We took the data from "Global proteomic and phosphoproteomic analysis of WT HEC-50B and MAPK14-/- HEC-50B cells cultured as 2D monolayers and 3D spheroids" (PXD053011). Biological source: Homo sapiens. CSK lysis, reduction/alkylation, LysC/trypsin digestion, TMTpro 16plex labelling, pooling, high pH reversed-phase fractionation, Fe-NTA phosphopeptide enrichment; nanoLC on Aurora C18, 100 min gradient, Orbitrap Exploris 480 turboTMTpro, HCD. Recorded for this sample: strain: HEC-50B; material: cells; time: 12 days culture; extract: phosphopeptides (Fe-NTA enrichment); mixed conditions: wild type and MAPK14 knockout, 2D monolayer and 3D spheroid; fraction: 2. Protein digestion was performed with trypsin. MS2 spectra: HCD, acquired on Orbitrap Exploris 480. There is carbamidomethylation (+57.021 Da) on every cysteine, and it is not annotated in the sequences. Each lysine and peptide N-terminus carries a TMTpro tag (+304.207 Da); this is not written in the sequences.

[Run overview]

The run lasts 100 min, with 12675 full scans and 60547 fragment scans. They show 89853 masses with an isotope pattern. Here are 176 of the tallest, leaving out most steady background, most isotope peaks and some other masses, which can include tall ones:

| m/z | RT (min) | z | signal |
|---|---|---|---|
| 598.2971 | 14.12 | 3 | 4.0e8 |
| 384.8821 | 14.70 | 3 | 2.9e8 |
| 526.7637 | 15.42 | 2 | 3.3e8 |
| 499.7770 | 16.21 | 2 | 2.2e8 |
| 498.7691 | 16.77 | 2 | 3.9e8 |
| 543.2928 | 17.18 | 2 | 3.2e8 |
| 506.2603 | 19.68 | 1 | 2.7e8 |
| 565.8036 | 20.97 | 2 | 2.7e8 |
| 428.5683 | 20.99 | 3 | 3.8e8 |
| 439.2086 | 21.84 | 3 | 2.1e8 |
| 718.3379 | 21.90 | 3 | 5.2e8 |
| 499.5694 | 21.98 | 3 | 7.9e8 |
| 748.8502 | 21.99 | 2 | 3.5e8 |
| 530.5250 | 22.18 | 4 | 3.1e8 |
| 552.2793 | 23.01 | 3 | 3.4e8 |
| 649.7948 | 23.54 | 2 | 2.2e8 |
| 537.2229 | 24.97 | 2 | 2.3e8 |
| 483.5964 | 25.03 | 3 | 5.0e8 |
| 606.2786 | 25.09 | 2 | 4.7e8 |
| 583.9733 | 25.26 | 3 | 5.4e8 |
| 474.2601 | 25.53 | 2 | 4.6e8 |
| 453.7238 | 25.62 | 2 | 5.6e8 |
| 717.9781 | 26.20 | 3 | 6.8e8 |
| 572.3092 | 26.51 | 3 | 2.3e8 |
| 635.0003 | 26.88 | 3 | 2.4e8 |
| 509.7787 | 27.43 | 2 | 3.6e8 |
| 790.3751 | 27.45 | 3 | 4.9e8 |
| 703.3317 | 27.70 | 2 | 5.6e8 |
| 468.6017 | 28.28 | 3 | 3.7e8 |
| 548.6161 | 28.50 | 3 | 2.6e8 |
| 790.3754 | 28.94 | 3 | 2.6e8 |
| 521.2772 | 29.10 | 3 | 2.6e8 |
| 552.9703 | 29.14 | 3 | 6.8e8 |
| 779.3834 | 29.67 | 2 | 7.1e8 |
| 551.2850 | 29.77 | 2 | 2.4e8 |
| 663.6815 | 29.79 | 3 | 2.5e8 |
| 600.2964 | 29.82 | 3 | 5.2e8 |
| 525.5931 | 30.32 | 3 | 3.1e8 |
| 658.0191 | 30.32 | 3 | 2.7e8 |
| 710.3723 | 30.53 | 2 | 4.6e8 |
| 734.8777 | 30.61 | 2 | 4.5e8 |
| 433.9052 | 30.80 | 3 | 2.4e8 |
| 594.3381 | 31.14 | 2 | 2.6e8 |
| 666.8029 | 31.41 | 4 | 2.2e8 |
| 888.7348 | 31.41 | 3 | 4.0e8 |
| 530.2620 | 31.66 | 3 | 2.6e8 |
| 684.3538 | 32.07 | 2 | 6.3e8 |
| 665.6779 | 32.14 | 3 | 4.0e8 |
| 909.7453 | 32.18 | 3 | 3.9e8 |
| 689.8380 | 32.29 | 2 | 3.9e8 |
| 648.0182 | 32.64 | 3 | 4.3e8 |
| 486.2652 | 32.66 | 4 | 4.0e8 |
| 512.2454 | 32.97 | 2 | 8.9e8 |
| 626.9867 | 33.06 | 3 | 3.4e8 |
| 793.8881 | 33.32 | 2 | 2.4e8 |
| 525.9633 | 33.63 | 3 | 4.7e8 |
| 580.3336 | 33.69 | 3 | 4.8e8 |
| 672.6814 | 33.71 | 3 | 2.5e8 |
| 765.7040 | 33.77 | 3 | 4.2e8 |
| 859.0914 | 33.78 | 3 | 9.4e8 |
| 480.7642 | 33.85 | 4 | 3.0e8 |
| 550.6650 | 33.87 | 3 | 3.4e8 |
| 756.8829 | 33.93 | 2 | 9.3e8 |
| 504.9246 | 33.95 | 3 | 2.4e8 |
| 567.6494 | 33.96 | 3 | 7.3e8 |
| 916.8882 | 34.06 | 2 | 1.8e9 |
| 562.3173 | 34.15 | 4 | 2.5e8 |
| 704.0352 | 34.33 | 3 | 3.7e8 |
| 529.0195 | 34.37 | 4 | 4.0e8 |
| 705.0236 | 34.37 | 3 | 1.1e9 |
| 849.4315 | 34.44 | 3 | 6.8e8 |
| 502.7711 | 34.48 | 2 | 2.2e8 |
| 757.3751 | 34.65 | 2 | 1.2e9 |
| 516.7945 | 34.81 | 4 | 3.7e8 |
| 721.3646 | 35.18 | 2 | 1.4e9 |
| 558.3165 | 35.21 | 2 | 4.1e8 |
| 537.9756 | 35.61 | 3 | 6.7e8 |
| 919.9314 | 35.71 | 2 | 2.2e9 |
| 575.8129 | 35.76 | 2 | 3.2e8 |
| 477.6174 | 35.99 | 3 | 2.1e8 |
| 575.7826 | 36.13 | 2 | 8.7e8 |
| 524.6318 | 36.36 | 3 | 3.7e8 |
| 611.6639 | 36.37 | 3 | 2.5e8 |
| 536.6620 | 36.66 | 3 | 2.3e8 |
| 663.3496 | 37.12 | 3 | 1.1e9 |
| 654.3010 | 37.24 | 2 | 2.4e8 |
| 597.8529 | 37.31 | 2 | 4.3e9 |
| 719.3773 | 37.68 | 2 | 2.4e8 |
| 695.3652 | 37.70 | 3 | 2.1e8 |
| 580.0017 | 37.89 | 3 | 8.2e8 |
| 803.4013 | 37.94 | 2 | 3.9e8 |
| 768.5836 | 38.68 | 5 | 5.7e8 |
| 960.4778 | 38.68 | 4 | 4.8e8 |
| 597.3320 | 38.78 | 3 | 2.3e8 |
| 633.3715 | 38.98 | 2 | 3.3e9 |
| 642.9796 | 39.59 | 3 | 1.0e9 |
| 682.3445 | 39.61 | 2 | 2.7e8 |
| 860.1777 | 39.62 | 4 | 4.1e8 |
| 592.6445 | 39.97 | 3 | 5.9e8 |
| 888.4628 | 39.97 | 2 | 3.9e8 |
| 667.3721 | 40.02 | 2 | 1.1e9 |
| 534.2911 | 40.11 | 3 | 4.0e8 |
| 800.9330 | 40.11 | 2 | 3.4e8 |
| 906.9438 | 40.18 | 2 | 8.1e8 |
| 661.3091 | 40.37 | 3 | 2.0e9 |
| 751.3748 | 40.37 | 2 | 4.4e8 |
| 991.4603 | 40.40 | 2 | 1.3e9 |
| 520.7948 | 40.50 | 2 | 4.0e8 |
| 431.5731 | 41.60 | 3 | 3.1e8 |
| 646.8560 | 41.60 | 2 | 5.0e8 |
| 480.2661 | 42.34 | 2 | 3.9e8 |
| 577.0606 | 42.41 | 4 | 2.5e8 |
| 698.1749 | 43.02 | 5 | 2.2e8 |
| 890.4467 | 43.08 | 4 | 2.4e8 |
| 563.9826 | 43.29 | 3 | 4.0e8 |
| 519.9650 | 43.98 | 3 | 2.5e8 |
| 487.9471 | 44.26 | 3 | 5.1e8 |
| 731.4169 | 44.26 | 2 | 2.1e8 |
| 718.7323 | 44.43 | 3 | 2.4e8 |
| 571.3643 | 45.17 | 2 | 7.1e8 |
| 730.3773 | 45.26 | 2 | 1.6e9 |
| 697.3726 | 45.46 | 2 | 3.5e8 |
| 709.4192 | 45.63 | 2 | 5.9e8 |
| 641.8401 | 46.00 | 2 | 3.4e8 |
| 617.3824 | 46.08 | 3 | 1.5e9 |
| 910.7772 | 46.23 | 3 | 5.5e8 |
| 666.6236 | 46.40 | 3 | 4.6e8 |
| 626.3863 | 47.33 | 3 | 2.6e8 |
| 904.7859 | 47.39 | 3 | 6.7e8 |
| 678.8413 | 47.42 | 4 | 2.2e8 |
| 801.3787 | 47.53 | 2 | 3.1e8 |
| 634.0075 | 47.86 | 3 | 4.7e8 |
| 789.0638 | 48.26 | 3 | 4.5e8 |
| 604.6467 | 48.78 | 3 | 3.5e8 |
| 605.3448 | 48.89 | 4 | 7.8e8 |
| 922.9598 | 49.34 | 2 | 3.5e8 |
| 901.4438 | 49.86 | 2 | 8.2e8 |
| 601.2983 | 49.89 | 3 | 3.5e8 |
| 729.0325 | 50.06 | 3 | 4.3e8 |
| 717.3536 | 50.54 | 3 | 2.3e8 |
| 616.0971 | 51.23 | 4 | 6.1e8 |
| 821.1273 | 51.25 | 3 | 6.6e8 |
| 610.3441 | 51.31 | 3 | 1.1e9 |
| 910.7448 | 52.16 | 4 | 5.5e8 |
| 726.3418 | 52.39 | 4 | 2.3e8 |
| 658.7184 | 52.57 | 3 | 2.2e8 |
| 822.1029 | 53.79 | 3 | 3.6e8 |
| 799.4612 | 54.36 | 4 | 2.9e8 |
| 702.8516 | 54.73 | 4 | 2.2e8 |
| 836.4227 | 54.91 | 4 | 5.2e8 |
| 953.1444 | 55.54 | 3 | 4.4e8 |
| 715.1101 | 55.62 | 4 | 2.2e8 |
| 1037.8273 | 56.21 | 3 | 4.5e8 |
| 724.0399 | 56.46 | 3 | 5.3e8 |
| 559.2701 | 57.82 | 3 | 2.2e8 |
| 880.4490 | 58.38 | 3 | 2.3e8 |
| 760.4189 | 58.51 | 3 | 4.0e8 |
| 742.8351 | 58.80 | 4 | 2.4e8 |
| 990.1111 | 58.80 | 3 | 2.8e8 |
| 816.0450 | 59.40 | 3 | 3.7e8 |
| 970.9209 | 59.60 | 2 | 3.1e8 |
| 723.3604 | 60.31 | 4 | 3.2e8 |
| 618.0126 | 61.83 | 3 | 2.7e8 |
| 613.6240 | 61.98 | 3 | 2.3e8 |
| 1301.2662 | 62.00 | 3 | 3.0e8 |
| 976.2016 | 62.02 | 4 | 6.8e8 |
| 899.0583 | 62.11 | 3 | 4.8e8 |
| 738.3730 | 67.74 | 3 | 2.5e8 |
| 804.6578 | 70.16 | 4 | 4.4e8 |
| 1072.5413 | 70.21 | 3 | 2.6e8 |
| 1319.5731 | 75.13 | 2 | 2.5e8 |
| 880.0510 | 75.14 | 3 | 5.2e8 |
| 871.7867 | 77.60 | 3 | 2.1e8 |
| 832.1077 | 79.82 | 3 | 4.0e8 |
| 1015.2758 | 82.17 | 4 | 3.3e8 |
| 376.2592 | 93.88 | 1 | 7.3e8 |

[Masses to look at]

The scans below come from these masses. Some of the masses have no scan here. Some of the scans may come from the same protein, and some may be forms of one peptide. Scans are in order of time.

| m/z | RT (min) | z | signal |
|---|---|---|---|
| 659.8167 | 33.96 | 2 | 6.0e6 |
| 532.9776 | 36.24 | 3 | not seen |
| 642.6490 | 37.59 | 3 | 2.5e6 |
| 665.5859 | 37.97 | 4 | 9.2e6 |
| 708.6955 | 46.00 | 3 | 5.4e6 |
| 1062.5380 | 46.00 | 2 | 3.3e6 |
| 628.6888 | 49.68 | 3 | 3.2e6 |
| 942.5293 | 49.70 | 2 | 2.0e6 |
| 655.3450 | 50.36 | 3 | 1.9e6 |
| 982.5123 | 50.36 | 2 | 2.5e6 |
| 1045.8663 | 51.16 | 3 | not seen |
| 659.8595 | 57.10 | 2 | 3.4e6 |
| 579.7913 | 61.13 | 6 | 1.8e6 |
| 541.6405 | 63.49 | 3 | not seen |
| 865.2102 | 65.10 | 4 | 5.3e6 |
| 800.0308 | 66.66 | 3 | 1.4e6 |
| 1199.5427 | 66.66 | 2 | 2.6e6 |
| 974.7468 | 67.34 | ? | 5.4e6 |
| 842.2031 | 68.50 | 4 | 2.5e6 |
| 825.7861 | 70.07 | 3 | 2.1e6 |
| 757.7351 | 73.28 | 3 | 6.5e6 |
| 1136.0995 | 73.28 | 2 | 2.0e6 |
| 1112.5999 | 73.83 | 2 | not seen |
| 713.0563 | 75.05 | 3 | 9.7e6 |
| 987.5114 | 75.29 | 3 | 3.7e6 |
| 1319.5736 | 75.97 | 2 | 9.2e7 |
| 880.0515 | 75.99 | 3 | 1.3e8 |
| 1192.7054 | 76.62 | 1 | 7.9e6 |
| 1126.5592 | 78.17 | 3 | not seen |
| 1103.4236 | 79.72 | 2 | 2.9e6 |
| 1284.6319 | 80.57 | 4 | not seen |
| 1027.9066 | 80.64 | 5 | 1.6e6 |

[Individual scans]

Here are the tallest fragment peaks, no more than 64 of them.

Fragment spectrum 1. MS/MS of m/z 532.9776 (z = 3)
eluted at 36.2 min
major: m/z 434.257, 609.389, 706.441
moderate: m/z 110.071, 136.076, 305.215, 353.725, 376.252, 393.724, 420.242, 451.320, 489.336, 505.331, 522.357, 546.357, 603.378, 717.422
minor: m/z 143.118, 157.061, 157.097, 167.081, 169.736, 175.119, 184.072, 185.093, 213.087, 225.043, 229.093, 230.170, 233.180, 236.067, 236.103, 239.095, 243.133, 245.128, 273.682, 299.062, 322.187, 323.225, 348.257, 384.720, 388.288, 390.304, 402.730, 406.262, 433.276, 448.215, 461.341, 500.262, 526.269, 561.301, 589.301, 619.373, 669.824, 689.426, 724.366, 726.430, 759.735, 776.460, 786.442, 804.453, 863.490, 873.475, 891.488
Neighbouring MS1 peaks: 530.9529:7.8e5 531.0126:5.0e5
Possible sequences:
  ALGGNSSPSAK	firm
Peak labels: 157.097 is SP-CO internal, 167.081 is SP-H2O internal, 185.093 is SP internal, 229.093 is GGN internal, 305.215 is whole tag, 348.257 is a1, 353.725 is y4(2+), 376.252 is b1, 451.320 is y1, 461.341 is a2, 489.336 is b2, 505.331 is y2-NH3, 522.357 is y2, 546.357 is b3, 603.378 is b4, 609.389 is y3, 689.426 is a5, 706.441 is y4, 717.422 is b5, 776.460 is a6, 786.442 is b6-H2O, 804.453 is b6, 863.490 is a7, 873.475 is b7-H2O, 891.488 is b7

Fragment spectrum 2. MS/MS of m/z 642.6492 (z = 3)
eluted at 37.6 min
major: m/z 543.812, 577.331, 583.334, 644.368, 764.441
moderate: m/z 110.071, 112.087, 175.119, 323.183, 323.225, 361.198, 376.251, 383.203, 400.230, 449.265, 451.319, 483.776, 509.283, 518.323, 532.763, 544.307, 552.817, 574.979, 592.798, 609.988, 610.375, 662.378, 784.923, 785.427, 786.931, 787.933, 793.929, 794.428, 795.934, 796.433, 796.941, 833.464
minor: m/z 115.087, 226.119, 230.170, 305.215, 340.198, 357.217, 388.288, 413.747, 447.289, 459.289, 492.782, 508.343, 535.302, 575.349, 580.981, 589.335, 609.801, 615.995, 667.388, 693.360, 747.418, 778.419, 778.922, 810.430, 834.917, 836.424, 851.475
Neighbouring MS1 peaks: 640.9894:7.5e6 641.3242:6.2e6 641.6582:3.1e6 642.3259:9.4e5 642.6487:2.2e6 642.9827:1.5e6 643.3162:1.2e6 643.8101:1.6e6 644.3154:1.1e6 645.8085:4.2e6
Possible sequences:
  AAAGS[Phospho]PRS[Phospho]PGPLPGAR	firm
Peak labels: 112.087 is Imm-R-NH3, 175.119 is y1, 226.119 is PGA internal, 305.215 is whole tag, 376.251 is b1, 383.203 is y4-NH3, 400.230 is y4, 447.289 is b2, 449.265 is b7-H3PO4(2+), 518.323 is b3, 532.763 is b8-H3PO4(2+), 543.812 is y11-H3PO4(2+), 575.349 is b4, 592.798 is y11(2+), 609.801 is b10-H3PO4(2+), 609.988 is prec-H3PO4(3+), 644.368 is b5-H3PO4, 667.388 is y7, 747.418 is y8-NH3, 764.441 is y8, 833.464 is y9-H3PO4

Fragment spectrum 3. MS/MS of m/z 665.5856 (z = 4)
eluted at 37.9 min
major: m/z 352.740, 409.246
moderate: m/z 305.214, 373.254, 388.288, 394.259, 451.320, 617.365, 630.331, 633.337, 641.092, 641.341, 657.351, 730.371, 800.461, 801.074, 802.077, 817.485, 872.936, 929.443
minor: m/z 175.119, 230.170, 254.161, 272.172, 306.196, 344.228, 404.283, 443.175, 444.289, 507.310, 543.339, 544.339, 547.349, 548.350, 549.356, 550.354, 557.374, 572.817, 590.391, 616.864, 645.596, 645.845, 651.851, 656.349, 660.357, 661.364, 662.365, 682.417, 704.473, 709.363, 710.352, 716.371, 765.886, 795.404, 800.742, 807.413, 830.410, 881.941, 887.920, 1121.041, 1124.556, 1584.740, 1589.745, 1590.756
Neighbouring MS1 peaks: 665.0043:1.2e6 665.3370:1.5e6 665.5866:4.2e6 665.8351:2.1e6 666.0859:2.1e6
Possible sequences:
  RIQDPTEDAEAEDT[Phospho]PRK	firm
Peak labels: 254.161 is PR internal, 305.214 is whole tag, 344.228 is y3-NH3(2+), 352.740 is y3(2+), 394.259 is y4-H3PO4(2+), 409.246 is b4(2+), 443.175 is DPTE internal, 451.320 is y1, 557.374 is b2-NH3, 572.817 is b7(2+), 590.391 is y2-NH3, 630.331 is b8(2+), 641.092 is prec-H3PO4(4+), 641.341 is prec-H3PO4(4+) iso1, 651.851 is y9-H3PO4(2+), 704.473 is y3, 709.363 is y10-H3PO4(2+), 730.371 is b10(2+), 765.886 is b11(2+), 800.461 is b4-NH3, 817.485 is b4, 830.410 is b12(2+), 872.936 is y13-H3PO4(2+), 887.920 is b13(2+), 929.443 is b14-H3PO4(2+)

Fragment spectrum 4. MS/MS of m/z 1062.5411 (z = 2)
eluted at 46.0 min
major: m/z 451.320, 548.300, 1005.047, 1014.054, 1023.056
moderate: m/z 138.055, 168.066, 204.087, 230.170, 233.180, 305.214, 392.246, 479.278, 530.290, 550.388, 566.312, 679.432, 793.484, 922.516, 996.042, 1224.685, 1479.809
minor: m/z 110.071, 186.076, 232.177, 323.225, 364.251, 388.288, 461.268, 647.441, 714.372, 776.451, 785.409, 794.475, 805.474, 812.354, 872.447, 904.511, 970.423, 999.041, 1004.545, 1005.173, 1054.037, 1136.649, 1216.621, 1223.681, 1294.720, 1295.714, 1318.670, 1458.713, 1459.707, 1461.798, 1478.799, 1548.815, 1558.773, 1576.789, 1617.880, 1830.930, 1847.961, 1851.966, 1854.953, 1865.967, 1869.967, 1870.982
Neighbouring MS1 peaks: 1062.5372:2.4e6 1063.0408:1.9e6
Possible sequences:
  SSS[Phospho]PSASLTENEVK	good
  SSSPS[Phospho]ASLTENEVK	speculative
The peaks do not settle the modification site.
Peak labels for the leading candidate: 305.214 is whole tag, 364.251 is a1, 392.246 is b1, 451.320 is y1, 461.268 is b2-H2O, 479.278 is b2, 548.300 is b3-H3PO4, 550.388 is y2, 679.432 is y3, 776.451 is y4-NH3, 812.354 is b5-H2O, 904.511 is y5-H2O, 922.516 is y5, 970.423 is b7-H2O, 1136.649 is y7, 1223.681 is y8, 1294.720 is y9, 1295.714 is y9 iso1, 1478.799 is y11

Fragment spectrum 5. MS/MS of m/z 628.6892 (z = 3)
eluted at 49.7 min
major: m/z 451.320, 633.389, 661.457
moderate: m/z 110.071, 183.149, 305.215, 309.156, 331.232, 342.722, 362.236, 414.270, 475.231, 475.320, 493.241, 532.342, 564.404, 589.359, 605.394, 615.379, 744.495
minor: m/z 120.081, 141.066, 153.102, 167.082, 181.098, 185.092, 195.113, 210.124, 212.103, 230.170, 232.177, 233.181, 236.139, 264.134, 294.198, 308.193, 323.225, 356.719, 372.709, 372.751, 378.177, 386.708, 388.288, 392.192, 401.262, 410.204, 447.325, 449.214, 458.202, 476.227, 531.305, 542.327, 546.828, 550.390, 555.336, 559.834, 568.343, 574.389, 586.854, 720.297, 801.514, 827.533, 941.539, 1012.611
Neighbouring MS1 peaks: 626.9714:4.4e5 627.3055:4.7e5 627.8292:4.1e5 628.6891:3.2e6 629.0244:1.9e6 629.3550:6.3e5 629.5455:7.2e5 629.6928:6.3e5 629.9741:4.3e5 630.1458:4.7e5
Possible sequences:
  GIGTPPNTT[Phospho]PIK	firm
Peak labels: 195.113 is PP internal, 212.103 is PN internal, 305.215 is whole tag, 309.156 is PPN internal, 331.232 is y3(2+), 362.236 is b1, 372.751 is y4-H3PO4(2+), 410.204 is TPPN internal, 447.325 is a2, 451.320 is y1, 475.320 is b2, 532.342 is b3, 564.404 is y2, 605.394 is a4, 615.379 is b4-H2O, 633.389 is b4, 661.457 is y3, 744.495 is y4-H3PO4, 941.539 is b7

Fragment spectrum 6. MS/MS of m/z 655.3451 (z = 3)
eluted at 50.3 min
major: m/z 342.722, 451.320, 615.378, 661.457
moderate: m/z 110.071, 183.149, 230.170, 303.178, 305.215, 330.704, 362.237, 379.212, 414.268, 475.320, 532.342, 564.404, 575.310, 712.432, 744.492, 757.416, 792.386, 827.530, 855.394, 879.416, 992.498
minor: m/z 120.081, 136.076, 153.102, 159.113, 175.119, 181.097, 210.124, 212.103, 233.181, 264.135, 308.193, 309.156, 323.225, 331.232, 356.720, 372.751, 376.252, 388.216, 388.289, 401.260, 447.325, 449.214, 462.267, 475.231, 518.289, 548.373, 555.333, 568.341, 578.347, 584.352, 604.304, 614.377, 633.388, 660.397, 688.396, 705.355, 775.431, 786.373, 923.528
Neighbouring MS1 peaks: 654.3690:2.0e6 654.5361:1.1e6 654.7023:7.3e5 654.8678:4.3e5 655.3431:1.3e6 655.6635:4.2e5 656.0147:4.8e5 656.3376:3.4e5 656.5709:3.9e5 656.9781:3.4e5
Compared with scan 5, the neutral mass is about 79.97 Da heavier. Recurring here: that scan's b1, b2, b3, y1, y2, y3 and y3(2+).
Possible sequences:
  GIGT[Phospho]PPNTT[Phospho]PIK	firm
Peak labels: 305.215 is whole tag, 309.156 is PPN internal, 331.232 is y3(2+), 362.237 is b1, 372.751 is y4-H3PO4(2+), 447.325 is a2, 451.320 is y1, 475.320 is b2, 532.342 is b3, 564.404 is y2, 615.378 is b4-H3PO4, 661.457 is y3, 712.432 is b5-H3PO4, 744.492 is y4-H3PO4, 923.528 is b7-H3PO4

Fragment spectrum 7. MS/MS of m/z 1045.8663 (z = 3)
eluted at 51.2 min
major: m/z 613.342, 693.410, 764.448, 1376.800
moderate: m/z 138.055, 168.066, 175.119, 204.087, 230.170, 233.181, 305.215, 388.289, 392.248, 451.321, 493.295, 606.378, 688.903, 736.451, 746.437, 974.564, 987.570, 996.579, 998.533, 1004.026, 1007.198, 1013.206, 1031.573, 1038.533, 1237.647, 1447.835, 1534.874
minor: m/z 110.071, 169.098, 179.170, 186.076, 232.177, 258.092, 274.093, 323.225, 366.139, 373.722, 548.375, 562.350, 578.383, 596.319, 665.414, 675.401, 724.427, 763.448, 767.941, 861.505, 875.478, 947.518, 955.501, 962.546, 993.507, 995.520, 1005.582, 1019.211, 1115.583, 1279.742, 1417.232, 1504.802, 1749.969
Possible sequences:
  STLSAPTS[Phospho]PCSQSAPSFKPNQVR	firm
Peak labels: 169.098 is AP internal, 175.119 is y1, 258.092 is PC internal, 305.215 is whole tag, 392.248 is b1, 493.295 is b2, 578.383 is a3, 596.319 is y5-NH3, 606.378 is b3, 613.342 is y5, 665.414 is a4, 675.401 is b4-H2O, 688.903 is y9(2+), 693.410 is b4, 724.427 is y10(2+), 736.451 is a5, 746.437 is b5-H2O, 764.448 is b5, 767.941 is y11(2+), 861.505 is b6, 875.478 is y13(2+), 955.501 is y14(2+), 962.546 is b7, 995.520 is y15-NH3(2+), 1004.026 is y15(2+), 1013.206 is prec-H3PO4(3+), 1031.573 is b8-H3PO4, 1038.533 is y16-H3PO4(2+), 1279.742 is y8, 1376.800 is y9, 1447.835 is y10, 1534.874 is y11, 1749.969 is y13

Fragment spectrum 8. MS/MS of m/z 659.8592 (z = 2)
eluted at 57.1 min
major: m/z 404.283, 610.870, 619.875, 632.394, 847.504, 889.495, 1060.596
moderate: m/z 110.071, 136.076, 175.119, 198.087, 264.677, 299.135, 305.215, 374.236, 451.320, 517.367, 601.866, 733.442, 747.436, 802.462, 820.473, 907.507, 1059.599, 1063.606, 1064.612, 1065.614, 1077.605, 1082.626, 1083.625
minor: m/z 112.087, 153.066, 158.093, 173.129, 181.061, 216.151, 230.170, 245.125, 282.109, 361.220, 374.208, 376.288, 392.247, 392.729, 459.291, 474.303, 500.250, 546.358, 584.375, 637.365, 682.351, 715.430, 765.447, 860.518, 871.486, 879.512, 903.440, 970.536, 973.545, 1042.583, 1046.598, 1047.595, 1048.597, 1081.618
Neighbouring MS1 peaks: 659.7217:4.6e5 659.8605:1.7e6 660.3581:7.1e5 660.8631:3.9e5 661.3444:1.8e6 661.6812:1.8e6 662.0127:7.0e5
Possible sequences:
  S[Phospho]PLYLVSR	firm
Peak labels: 112.087 is Imm-R-NH3, 136.076 is Imm-Y, 158.093 is y1-NH3, 175.119 is y1, 245.125 is y2-NH3, 305.215 is whole tag, 361.220 is y3, 374.208 is PLY internal, 474.303 is y4, 584.375 is b3-H3PO4, 610.870 is prec-H3PO4(2+), 637.365 is y5, 682.351 is b3, 747.436 is b4-H3PO4, 847.504 is y7, 860.518 is b5-H3PO4

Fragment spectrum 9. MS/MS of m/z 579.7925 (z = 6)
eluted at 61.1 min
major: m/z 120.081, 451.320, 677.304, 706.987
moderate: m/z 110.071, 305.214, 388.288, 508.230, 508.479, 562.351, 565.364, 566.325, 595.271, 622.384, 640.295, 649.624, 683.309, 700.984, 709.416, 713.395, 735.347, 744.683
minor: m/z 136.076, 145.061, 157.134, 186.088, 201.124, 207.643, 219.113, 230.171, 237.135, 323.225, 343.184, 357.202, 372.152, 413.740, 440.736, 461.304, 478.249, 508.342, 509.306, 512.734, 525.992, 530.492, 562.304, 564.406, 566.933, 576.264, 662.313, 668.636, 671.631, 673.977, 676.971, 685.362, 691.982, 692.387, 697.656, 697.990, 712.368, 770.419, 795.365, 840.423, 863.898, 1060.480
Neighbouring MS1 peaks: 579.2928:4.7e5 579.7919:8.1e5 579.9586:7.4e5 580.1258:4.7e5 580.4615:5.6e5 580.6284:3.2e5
Possible sequences:
  HGADVNCHQHEHGYTALMFAALSGNK	firm
Peak labels: 110.071 is Imm-H, 120.081 is Imm-F, 136.076 is Imm-Y, 145.061 is SG internal, 201.124 is LS internal, 219.113 is FA internal, 305.214 is whole tag, 343.184 is b4(2+), 440.736 is b6-H2O(2+), 451.320 is y1, 565.364 is y2, 576.264 is b12(3+), 595.271 is b13(3+), 622.384 is y3, 649.624 is b14(3+), 662.313 is b9(2+), 683.309 is b15(3+), 685.362 is b4, 692.387 is y4-NH3, 706.987 is b16(3+), 709.416 is y4, 744.683 is b17(3+), 795.365 is b11(2+), 863.898 is b12(2+)

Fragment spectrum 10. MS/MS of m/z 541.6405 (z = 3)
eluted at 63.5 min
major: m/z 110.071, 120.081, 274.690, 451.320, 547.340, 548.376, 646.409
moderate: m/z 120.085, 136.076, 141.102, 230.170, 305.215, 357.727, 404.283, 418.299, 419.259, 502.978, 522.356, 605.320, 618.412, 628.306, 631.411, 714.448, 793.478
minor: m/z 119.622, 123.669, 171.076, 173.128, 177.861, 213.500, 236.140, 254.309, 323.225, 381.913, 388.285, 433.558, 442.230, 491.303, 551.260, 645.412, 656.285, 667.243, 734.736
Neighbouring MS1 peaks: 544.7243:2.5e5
Possible sequences:
  LEVFTT[Phospho]PK	good
  LEVFT[Phospho]TPK	speculative
The peaks do not settle the modification site.
Peak labels for the leading candidate: 120.081 is Imm-F, 274.690 is y2(2+), 305.215 is whole tag, 418.299 is b1, 451.320 is y1, 547.340 is b2, 548.376 is y2, 618.412 is a3, 631.411 is y3-H3PO4, 646.409 is b3, 793.478 is b4

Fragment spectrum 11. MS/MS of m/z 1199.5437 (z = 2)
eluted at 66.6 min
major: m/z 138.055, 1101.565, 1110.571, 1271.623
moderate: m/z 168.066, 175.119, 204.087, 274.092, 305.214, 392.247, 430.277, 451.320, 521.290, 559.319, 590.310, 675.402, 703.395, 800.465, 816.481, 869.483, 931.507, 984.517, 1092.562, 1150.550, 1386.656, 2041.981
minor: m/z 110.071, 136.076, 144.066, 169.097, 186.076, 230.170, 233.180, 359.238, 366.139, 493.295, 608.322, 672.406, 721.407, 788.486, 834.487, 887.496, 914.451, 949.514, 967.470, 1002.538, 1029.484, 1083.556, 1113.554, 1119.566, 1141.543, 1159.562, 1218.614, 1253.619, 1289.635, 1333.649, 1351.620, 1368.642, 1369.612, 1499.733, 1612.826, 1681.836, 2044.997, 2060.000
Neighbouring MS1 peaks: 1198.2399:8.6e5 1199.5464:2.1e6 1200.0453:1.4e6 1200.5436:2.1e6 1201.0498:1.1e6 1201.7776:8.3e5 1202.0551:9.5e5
Possible sequences:
  SES[Phospho]LIDASEDS[Phospho]QLEAAIR	firm
Peak labels: 175.119 is y1, 305.214 is whole tag, 359.238 is y3, 392.247 is b1, 430.277 is y4, 493.295 is a2, 521.290 is b2, 559.319 is y5, 590.310 is b3-H3PO4, 672.406 is y6, 703.395 is b4-H3PO4, 800.465 is y7, 816.481 is b5-H3PO4, 869.483 is y8-H3PO4, 914.451 is b5, 931.507 is b6-H3PO4, 967.470 is y8, 984.517 is y9-H3PO4, 1002.538 is b7-H3PO4, 1029.484 is b6, 1113.554 is y10-H3PO4, 1150.550 is prec-H3PO4(2+), 1218.614 is b9-H3PO4, 1271.623 is y12-H3PO4, 1333.649 is b10-H3PO4, 1369.612 is y12, 1386.656 is y13-H3PO4, 1499.733 is y14-H3PO4, 1612.826 is y15-H3PO4

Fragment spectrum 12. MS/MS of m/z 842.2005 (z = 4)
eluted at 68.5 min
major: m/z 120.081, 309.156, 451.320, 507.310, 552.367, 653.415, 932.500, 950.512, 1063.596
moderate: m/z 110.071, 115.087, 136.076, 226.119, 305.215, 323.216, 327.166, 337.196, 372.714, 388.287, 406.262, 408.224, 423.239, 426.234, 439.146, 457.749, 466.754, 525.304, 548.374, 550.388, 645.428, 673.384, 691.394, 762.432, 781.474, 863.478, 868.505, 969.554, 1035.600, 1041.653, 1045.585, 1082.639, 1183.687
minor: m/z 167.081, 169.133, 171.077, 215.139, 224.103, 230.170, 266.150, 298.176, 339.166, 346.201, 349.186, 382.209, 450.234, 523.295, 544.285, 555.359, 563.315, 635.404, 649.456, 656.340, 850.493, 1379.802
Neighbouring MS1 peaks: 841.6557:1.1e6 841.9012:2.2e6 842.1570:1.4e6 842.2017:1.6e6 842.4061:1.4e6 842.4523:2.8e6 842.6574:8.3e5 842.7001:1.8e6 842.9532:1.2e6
Possible sequences:
  TTPSATSLPQTVVMTS[Phospho]PVTLTSQTTK	tentative
  TTPSATSLPQT[Phospho]VVMTSPVTLTSQTTK	speculative
  TTPSATSLPQTVVMT[Phospho]SPVTLTSQTTK	speculative
The peaks do not settle the modification site.
Peak labels for the leading candidate: 215.139 is TL internal, 226.119 is PQ internal, 298.176 is SLP internal, 305.215 is whole tag, 309.156 is PQT-H2O internal, 327.166 is PQT internal, 406.262 is b1, 426.234 is SLPQ internal, 451.320 is y1, 507.310 is b2, 525.304 is PQTVV internal, 552.367 is y2, 635.404 is y3-H2O, 653.415 is y3, 656.340 is PQTVVM internal, 673.384 is b4-H2O, 691.394 is b4, 762.432 is b5, 781.474 is y4, 850.493 is y5-H2O, 863.478 is b6, 868.505 is y5, 932.500 is b7-H2O, 950.512 is b7, 969.554 is y6, 1035.600 is a8, 1045.585 is b8-H2O, 1063.596 is b8, 1082.639 is y7, 1183.687 is y8, 1379.802 is y10

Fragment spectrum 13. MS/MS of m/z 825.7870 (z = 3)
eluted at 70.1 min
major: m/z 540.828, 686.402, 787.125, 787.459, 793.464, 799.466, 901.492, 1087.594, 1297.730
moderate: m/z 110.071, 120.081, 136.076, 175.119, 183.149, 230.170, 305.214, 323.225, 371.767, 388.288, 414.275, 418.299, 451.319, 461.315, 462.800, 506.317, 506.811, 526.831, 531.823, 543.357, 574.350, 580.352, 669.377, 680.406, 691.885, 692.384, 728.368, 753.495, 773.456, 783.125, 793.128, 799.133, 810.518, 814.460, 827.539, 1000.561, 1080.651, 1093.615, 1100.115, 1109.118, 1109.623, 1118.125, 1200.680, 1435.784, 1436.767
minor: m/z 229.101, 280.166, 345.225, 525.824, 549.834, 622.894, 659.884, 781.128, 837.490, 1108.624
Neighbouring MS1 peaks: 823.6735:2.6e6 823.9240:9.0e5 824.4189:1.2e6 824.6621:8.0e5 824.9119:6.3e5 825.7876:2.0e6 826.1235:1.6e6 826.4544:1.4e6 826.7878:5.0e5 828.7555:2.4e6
Possible sequences:
  RVPLGPSS[Phospho]PLSVSQPMLGIR	firm
Peak labels: 175.119 is y1, 229.101 is PM internal, 305.214 is whole tag, 345.225 is y3, 414.275 is b5(2+), 461.315 is b1, 462.800 is b6(2+), 506.317 is b7(2+), 540.828 is b8-H3PO4(2+), 543.357 is b2-NH3, 669.377 is y6-NH3, 686.402 is y6, 753.495 is b4-NH3, 793.128 is prec-H3PO4(3+), 793.464 is prec-H3PO4(3+) iso1, 810.518 is b5-NH3, 814.460 is y7, 827.539 is b5, 901.492 is y8, 1000.561 is y9, 1080.651 is b8-H3PO4, 1087.594 is y10, 1200.680 is y11, 1297.730 is y12

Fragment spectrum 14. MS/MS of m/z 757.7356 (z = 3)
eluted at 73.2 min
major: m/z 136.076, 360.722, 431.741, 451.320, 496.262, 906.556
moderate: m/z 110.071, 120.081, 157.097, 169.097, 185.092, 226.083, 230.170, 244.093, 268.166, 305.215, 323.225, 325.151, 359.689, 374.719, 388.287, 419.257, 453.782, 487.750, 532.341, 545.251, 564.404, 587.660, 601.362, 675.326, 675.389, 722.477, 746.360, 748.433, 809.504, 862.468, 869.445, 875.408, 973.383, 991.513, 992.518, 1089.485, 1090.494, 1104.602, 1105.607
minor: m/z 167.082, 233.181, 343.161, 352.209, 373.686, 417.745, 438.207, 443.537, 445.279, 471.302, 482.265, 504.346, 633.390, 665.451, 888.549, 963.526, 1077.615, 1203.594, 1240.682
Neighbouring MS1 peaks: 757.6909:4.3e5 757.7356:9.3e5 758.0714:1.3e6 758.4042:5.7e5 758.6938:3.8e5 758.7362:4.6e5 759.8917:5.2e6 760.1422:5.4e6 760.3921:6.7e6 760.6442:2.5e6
Possible sequences:
  NLS[Phospho]FNELYPSGTLK	firm
Peak labels: 120.081 is Imm-F, 136.076 is Imm-Y, 157.097 is PS-CO internal, 167.082 is PS-H2O internal, 185.092 is PS internal, 226.083 is NE-H2O internal, 244.093 is NE internal, 305.215 is whole tag, 343.161 is PSGT internal, 419.257 is b1, 451.320 is y1, 453.782 is y6(2+), 504.346 is a2, 532.341 is b2, 564.404 is y2, 601.362 is b3-H3PO4, 665.451 is y3, 722.477 is y4, 748.433 is b4-H3PO4, 809.504 is y5, 862.468 is b5-H3PO4, 888.549 is y6-H2O, 906.556 is y6, 991.513 is b6-H3PO4, 992.518 is b6-H3PO4 iso1, 1089.485 is b6, 1090.494 is b6 iso1, 1104.602 is b7-H3PO4

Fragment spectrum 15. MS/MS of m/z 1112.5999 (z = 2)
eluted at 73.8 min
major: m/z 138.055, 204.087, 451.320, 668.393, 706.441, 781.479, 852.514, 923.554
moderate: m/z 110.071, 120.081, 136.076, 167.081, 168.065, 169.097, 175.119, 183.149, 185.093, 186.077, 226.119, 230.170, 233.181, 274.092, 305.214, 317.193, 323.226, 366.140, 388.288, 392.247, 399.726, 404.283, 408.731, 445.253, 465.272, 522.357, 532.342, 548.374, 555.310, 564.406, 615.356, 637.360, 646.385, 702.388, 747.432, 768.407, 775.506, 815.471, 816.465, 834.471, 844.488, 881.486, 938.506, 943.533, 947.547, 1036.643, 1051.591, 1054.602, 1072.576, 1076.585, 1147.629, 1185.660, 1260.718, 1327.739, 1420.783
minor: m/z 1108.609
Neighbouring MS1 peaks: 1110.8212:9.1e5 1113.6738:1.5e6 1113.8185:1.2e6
Compared with scan 1, the neutral mass is about 627.27 Da heavier. The peaks in common include scan 1's y1, y2 and y4.
Possible sequences:
  SYLLAALGGNSS[Phospho]PSAK	fair
  SYLLAALGGNS[Phospho]SPSAK	speculative
The peaks do not settle the modification site.
Peak labels for the leading candidate: 136.076 is Imm-Y, 305.214 is whole tag, 392.247 is b1, 451.320 is y1, 522.357 is y2, 555.310 is b2, 668.393 is b3, 706.441 is y4, 781.479 is b4, 852.514 is b5, 923.554 is b6, 1036.643 is b7, 1420.783 is b12-H3PO4

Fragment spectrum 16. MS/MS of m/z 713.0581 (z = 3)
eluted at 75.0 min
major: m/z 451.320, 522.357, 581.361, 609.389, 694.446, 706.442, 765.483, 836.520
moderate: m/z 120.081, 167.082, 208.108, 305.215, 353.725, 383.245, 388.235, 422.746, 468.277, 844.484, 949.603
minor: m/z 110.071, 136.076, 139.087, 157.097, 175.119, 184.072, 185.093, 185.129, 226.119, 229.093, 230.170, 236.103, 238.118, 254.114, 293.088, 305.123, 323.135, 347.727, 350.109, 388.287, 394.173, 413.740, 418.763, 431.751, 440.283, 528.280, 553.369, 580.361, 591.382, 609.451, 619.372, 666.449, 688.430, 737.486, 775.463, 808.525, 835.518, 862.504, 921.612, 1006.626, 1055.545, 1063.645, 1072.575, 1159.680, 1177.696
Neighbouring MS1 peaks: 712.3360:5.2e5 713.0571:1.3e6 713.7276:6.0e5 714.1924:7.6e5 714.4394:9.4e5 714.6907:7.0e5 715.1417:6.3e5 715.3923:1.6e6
Compared with scan 1, the neutral mass is about 540.24 Da heavier. The peaks in common include that scan's y1, y2, y3, y4 and y4(2+).
Possible sequences:
  YLLAALGGNSS[Phospho]PSAK	firm
Peak labels: 136.076 is Imm-Y, 157.097 is PS-CO internal, 167.082 is PS-H2O internal, 185.093 is PS internal, 185.129 is LA internal, 229.093 is GGN internal, 305.215 is whole tag, 353.725 is y4(2+), 388.235 is y5-H3PO4(2+), 431.751 is y6-H3PO4(2+), 440.283 is a1, 451.320 is y1, 468.277 is b1, 522.357 is y2, 553.369 is a2, 581.361 is b2, 591.382 is y3-H2O, 609.389 is y3, 666.449 is a3, 688.430 is y4-H2O, 694.446 is b3, 706.442 is y4, 737.486 is a4, 765.483 is b4, 775.463 is y5-H3PO4, 808.525 is a5, 836.520 is b5, 921.612 is a6, 949.603 is b6, 1006.626 is b7, 1063.645 is b8, 1159.680 is b9-H2O, 1177.696 is b9

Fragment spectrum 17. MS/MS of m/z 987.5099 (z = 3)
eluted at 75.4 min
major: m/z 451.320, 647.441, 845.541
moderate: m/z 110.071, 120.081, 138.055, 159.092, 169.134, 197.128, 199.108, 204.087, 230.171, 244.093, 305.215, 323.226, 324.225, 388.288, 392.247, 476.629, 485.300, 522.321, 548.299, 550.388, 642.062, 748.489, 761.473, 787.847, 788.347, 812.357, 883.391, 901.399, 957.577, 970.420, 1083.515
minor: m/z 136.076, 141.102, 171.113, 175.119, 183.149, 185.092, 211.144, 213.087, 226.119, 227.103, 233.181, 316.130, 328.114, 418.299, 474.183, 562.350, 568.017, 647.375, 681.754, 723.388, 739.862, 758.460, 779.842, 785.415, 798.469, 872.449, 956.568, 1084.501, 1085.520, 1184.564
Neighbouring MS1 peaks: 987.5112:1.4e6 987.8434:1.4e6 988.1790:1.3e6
Possible sequences:
  SSS[Phospho]PSASLTENELLWEPTPVK	fair
  SS[Phospho]SPSASLTENELLWEPTPVK	speculative
The peaks do not settle the modification site.
Peak labels for the leading candidate: 159.092 is Imm-W, 169.134 is PV-CO internal, 171.113 is PT-CO internal, 185.092 is PS internal, 197.128 is PV internal, 199.108 is PT internal, 227.103 is EP internal, 244.093 is EN internal, 305.215 is whole tag, 316.130 is WE internal, 324.225 is y3(2+), 392.247 is b1, 451.320 is y1, 474.183 is TENE internal, 548.299 is b3-H3PO4, 550.388 is y2, 647.441 is y3, 748.489 is y4, 812.357 is b5-H2O, 845.541 is y5, 883.391 is b6-H2O, 901.399 is b6, 956.568 is y6-H2O, 970.420 is b7-H2O

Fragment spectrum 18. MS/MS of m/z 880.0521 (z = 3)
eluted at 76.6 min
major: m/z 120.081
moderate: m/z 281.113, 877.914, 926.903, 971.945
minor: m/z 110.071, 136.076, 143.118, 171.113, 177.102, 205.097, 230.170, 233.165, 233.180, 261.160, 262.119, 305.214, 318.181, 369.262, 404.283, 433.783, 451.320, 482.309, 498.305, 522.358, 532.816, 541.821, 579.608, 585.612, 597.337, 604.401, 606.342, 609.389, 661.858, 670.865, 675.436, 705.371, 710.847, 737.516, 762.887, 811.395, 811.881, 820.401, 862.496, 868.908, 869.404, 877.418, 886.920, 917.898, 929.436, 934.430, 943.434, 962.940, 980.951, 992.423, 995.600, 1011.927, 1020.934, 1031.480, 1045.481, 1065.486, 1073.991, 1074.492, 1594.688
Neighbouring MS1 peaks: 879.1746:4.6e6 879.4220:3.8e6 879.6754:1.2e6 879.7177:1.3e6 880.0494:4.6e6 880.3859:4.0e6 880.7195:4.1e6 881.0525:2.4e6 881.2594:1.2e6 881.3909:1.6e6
Possible sequences:
  KEES[Phospho]EESDDDMGFGLFD	good
  KEESEES[Phospho]DDDMGFGLFD	speculative
The peaks do not settle the modification site.
Peak labels for the leading candidate: 120.081 is Imm-F, 143.118 is GL-CO internal, 171.113 is GL internal, 177.102 is GF-CO internal, 205.097 is GF internal, 233.165 is LF-CO internal, 261.160 is LF internal, 262.119 is GFG internal, 281.113 is y2, 305.214 is whole tag, 318.181 is FGL internal, 369.262 is b1(2+), 433.783 is b2(2+), 498.305 is b3(2+), 532.816 is b4-H3PO4(2+), 597.337 is b5-H3PO4(2+), 661.858 is b6-H3PO4(2+), 705.371 is b7-H3PO4(2+), 710.847 is b6(2+), 737.516 is b1, 762.887 is b8-H3PO4(2+), 811.881 is b8(2+), 820.401 is b9-H3PO4(2+), 877.914 is b10-H3PO4(2+), 917.898 is b10-H2O(2+), 926.903 is b10(2+), 943.434 is b11-H3PO4(2+), 971.945 is b12-H3PO4(2+), 992.423 is b11(2+), 995.600 is b3, 1011.927 is b12-H2O(2+), 1020.934 is b12(2+), 1045.481 is b13-H3PO4(2+), 1073.991 is b14-H3PO4(2+), 1074.492 is b14-H3PO4(2+) iso1

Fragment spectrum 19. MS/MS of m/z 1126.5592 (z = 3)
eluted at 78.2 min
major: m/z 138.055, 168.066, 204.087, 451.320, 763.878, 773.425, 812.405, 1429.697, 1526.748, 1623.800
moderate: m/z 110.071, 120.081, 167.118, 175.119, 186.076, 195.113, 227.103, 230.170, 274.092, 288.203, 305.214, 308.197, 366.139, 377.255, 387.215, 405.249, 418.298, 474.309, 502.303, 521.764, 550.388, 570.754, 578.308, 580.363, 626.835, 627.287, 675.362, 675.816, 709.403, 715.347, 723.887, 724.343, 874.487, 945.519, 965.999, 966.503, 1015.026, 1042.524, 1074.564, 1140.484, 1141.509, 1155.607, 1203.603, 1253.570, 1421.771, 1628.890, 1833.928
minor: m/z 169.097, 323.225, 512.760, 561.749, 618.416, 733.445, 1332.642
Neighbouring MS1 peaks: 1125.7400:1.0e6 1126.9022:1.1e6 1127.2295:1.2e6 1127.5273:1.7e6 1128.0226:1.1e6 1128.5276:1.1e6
Possible sequences:
  RENS[Phospho]PGDLPPPPLPPPEEEASWALELR	firm
Peak labels: 167.118 is PP-CO internal, 175.119 is y1, 195.113 is PP internal, 227.103 is PE internal, 288.203 is y2, 305.214 is whole tag, 308.197 is LPP internal, 387.215 is b4-H3PO4(2+), 405.249 is LPPP internal, 502.303 is PPPPL internal, 521.764 is b7-H3PO4(2+), 561.749 is b7-H2O(2+), 570.754 is b7(2+), 578.308 is b8-H3PO4(2+), 626.835 is b9-H3PO4(2+), 627.287 is b8(2+), 675.362 is b10-H3PO4(2+), 675.816 is b9(2+), 715.347 is y12(2+), 723.887 is b11-H3PO4(2+), 724.343 is b10(2+), 763.878 is y13(2+), 773.425 is b4-H3PO4, 812.405 is y14(2+), 874.487 is y7, 945.519 is y8, 965.999 is y17(2+), 966.503 is y17(2+) iso1, 1015.026 is b16-NH3(2+), 1042.524 is b7-H3PO4, 1074.564 is y9, 1140.484 is b7, 1155.607 is b8-H3PO4, 1203.603 is y10, 1253.570 is b8, 1332.642 is y11, 1429.697 is y12, 1526.748 is y13, 1623.800 is y14, 1833.928 is y16

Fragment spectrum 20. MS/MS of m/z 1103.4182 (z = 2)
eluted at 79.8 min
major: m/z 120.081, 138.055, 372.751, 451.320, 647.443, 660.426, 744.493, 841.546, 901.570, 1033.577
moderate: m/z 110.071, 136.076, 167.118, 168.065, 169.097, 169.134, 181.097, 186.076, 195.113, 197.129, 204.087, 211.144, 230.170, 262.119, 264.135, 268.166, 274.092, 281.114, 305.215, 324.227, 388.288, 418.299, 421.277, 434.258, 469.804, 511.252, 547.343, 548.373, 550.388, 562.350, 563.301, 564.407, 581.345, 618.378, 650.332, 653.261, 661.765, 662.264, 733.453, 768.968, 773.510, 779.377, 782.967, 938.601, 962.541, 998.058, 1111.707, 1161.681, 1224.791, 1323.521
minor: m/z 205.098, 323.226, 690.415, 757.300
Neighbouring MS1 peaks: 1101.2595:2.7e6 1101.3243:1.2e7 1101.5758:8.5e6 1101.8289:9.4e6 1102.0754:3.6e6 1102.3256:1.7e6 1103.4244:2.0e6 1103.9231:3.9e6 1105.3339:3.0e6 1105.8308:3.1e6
Possible sequences:
  EESEES[Phospho]DDDMGFGLFD	good
Peak labels: 120.081 is Imm-F, 281.114 is y2, 305.215 is whole tag, 434.258 is b1, 563.301 is b2, 650.332 is b3, 779.377 is b4

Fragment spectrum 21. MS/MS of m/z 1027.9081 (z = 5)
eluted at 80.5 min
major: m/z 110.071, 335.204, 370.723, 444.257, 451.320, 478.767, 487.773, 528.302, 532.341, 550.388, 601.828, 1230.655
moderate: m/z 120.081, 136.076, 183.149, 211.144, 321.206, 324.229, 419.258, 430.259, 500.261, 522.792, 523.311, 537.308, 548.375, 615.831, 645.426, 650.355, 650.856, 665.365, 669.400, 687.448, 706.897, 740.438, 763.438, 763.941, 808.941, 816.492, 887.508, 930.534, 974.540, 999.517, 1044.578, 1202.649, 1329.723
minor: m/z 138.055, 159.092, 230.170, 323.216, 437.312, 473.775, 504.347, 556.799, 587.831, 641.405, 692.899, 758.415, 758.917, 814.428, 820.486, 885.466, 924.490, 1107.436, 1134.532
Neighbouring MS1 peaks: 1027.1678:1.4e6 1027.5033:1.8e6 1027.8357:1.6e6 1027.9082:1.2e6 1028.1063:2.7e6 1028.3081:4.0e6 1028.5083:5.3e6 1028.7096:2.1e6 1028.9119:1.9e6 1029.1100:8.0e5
Possible sequences:
  NLHAFSVEPLLIYPTHY[Phospho]TGDDGYVSDTETSVVWNNEHVK	speculative
  NLHAFSVEPLLIY[Phospho]PTHYTGDDGYVSDTETSVVWNNEHVK	speculative
  NLHAFSVEPLLIYPTHYTGDDGYVS[Phospho]DTETSVVWNNEHVK	speculative
  NLHAFSVEPLLIYPTHYTGDDGY[Phospho]VSDTETSVVWNNEHVK	speculative
The peaks do not settle the modification site.
Peak labels for the leading candidate: 110.071 is Imm-H, 120.081 is Imm-F, 136.076 is Imm-Y, 159.092 is Imm-W, 183.149 is PL-CO internal, 211.144 is PL internal, 324.229 is PLL internal, 335.204 is b3(2+), 370.723 is b4(2+), 419.258 is b1, 437.312 is PLLI internal, 444.257 is b5(2+), 451.320 is y1, 478.767 is b6-H2O(2+), 487.773 is b6(2+), 504.347 is a2, 522.792 is y6(2+), 528.302 is b7-H2O(2+), 532.341 is b2, 537.308 is b7(2+), 550.388 is y2, 601.828 is b8(2+), 615.831 is y7(2+), 641.405 is a3, 650.355 is b9(2+), 650.856 is b9(2+) iso1, 665.365 is y8(2+), 669.400 is b3, 687.448 is y3, 706.897 is b10(2+), 740.438 is b4, 758.415 is y10(2+), 758.917 is y10(2+) iso1, 763.438 is b11(2+), 763.941 is b11(2+) iso1, 808.941 is y11(2+), 816.492 is y4, 887.508 is b5, 930.534 is y5, 974.540 is b6, 1044.578 is y6, 1202.649 is b8, 1230.655 is y7, 1329.723 is y8

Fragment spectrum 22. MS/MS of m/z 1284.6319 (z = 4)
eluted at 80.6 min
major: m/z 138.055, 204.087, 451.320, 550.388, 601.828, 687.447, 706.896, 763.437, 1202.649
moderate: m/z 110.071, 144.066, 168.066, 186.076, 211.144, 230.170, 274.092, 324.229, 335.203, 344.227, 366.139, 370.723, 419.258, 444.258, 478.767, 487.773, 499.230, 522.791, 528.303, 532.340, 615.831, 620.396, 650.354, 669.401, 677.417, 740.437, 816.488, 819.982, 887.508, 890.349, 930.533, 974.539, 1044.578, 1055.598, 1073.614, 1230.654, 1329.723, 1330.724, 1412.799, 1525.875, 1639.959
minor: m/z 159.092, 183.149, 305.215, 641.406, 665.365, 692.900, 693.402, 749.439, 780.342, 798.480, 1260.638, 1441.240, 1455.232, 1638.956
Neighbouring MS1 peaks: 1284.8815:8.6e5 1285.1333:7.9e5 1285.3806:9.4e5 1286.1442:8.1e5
Possible sequences:
  NLHAFSVEPLLIYPTHYTGDDGYVS[Phospho]DTETSVVWNNEHVK	speculative
  NLHAFSVEPLLIYPTHYTGDDGYVSDTETS[Phospho]VVWNNEHVK	speculative
  NLHAFSVEPLLIYPT[Phospho]HYTGDDGYVSDTETSVVWNNEHVK	speculative
  NLHAFSVEPLLIYPTHYT[Phospho]GDDGYVSDTETSVVWNNEHVK	speculative
The peaks do not settle the modification site.
Peak labels for the leading candidate: 110.071 is Imm-H, 159.092 is Imm-W, 183.149 is PL-CO internal, 211.144 is PL internal, 305.215 is whole tag, 324.229 is PLL internal, 335.203 is b3(2+), 344.227 is y3(2+), 370.723 is b4(2+), 419.258 is b1, 444.258 is b5(2+), 451.320 is y1, 478.767 is b6-H2O(2+), 487.773 is b6(2+), 499.230 is YPTH internal, 522.791 is y6(2+), 528.303 is b7-H2O(2+), 532.340 is b2, 550.388 is y2, 601.828 is b8(2+), 615.831 is y7(2+), 641.406 is a3, 650.354 is b9(2+), 665.365 is y8(2+), 669.401 is b3, 687.447 is y3, 706.896 is b10(2+), 740.437 is b4, 763.437 is b11(2+), 798.480 is y4-H2O, 816.488 is y4, 819.982 is b12(2+), 887.508 is b5, 930.533 is y5, 974.539 is b6, 1044.578 is y6, 1055.598 is b7-H2O, 1073.614 is b7, 1202.649 is b8, 1230.654 is y7, 1329.723 is y8, 1330.724 is y8 iso1, 1525.875 is b11, 1638.956 is b12, 1639.959 is b12 iso1

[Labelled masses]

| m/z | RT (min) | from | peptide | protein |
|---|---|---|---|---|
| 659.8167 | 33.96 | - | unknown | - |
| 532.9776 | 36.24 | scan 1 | ALGGNSSPSAK | RPLP2 |
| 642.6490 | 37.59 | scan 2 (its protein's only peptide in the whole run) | AAAGS[Phospho]PRS[Phospho]PGPLPGAR | ISL2 (rests on one peptide) |
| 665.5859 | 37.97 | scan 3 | RIQDPTEDAEAEDT[Phospho]PRK | NSD2 (or a close relative) |
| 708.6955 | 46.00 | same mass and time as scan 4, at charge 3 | SSS[Phospho]PSASLTENEVK (site uncertain) | a variant or close relative of NSD2 |
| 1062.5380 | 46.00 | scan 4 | SSS[Phospho]PSASLTENEVK (site uncertain) | a variant or close relative of NSD2 |
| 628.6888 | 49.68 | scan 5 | GIGTPPNTT[Phospho]PIK | NSD2 (or a close relative) |
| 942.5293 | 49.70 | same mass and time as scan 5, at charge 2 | GIGTPPNTT[Phospho]PIK | NSD2 (or a close relative) |
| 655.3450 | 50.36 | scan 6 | GIGT[Phospho]PPNTT[Phospho]PIK | NSD2 (or a close relative) |
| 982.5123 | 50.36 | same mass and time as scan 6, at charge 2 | GIGT[Phospho]PPNTT[Phospho]PIK | NSD2 (or a close relative) |
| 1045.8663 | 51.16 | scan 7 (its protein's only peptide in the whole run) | STLSAPTS[Phospho]PCSQSAPSFKPNQVR | FHOD3 (rests on one peptide) |
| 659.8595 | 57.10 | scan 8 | S[Phospho]PLYLVSR | AHCTF1 |
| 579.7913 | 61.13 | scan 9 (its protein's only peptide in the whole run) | HGADVNCHQHEHGYTALMFAALSGNK | ANKMY2 (rests on one peptide) |
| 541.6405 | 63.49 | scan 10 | LEVFTT[Phospho]PK (site uncertain) | AHCTF1 |
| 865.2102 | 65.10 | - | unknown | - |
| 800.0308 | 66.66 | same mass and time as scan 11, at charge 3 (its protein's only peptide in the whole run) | SES[Phospho]LIDASEDS[Phospho]QLEAAIR | UBXN7 (rests on one peptide) |
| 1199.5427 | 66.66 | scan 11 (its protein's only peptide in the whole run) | SES[Phospho]LIDASEDS[Phospho]QLEAAIR | UBXN7 (rests on one peptide) |
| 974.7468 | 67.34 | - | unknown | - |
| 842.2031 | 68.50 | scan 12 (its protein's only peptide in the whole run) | TTPSATSLPQTVVMTS[Phospho]PVTLTSQTTK (site uncertain) | ATF1 (rests on one peptide) |
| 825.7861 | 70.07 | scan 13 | RVPLGPSS[Phospho]PLSVSQPMLGIR | ROBO3 |
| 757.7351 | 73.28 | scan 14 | NLS[Phospho]FNELYPSGTLK | AHCTF1 |
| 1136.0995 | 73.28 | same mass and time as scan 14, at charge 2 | NLS[Phospho]FNELYPSGTLK | AHCTF1 |
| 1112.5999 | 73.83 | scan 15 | SYLLAALGGNSS[Phospho]PSAK (site uncertain) | RPLP2 |
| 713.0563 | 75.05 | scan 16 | YLLAALGGNSS[Phospho]PSAK | RPLP2 |
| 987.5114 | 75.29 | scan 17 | SSS[Phospho]PSASLTENELLWEPTPVK (site uncertain) | NSD2 |
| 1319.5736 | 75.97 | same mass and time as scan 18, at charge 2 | KEES[Phospho]EESDDDMGFGLFD (site uncertain) | RPLP2 (or a close relative) |
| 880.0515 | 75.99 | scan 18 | KEES[Phospho]EESDDDMGFGLFD (site uncertain) | RPLP2 (or a close relative) |
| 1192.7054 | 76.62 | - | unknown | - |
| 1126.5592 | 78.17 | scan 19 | RENS[Phospho]PGDLPPPPLPPPEEEASWALELR | ROBO3 |
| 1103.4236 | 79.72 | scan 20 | EESEES[Phospho]DDDMGFGLFD | RPLP2 (or a close relative) |
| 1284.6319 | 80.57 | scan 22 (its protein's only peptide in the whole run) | NLHAFSVEPLLIYPTHYTGDDGYVS[Phospho]DTETSVVWNNEHVK (only a guess) | COLGALT1, if the peptide is right (rests on one peptide) |
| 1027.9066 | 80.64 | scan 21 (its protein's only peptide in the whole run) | NLHAFSVEPLLIYPTHY[Phospho]TGDDGYVSDTETSVVWNNEHVK (only a guess) | COLGALT1, if the peptide is right (rests on one peptide) |

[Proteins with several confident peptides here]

- Scans 1, 15, 16, 18 and 20: 5 peptides of Large ribosomal subunit protein P2 (RPLP2, P05387). These scans cover residues 6-21 and 99-115 of its 115 residues. 2 of the peptides could also come from a close relative.
- Scans 3, 4, 5, 6 and 17: 4 peptides of Isoform 3 of Histone-lysine N-methyltransferase NSD2 (NSD2, O96028-3) or of its close relatives.
- Scans 8, 10 and 14: 3 peptides of Protein ELYS (AHCTF1, Q8WYP5). These scans cover residues 1142-1149, 1252-1259 and 1539-1552 of its 2266 residues.
- Scans 13 and 19: 2 peptides of Roundabout homolog 3 (ROBO3, Q96MS0). These scans cover residues 1179-1198 and 1260-1286 of its 1386 residues.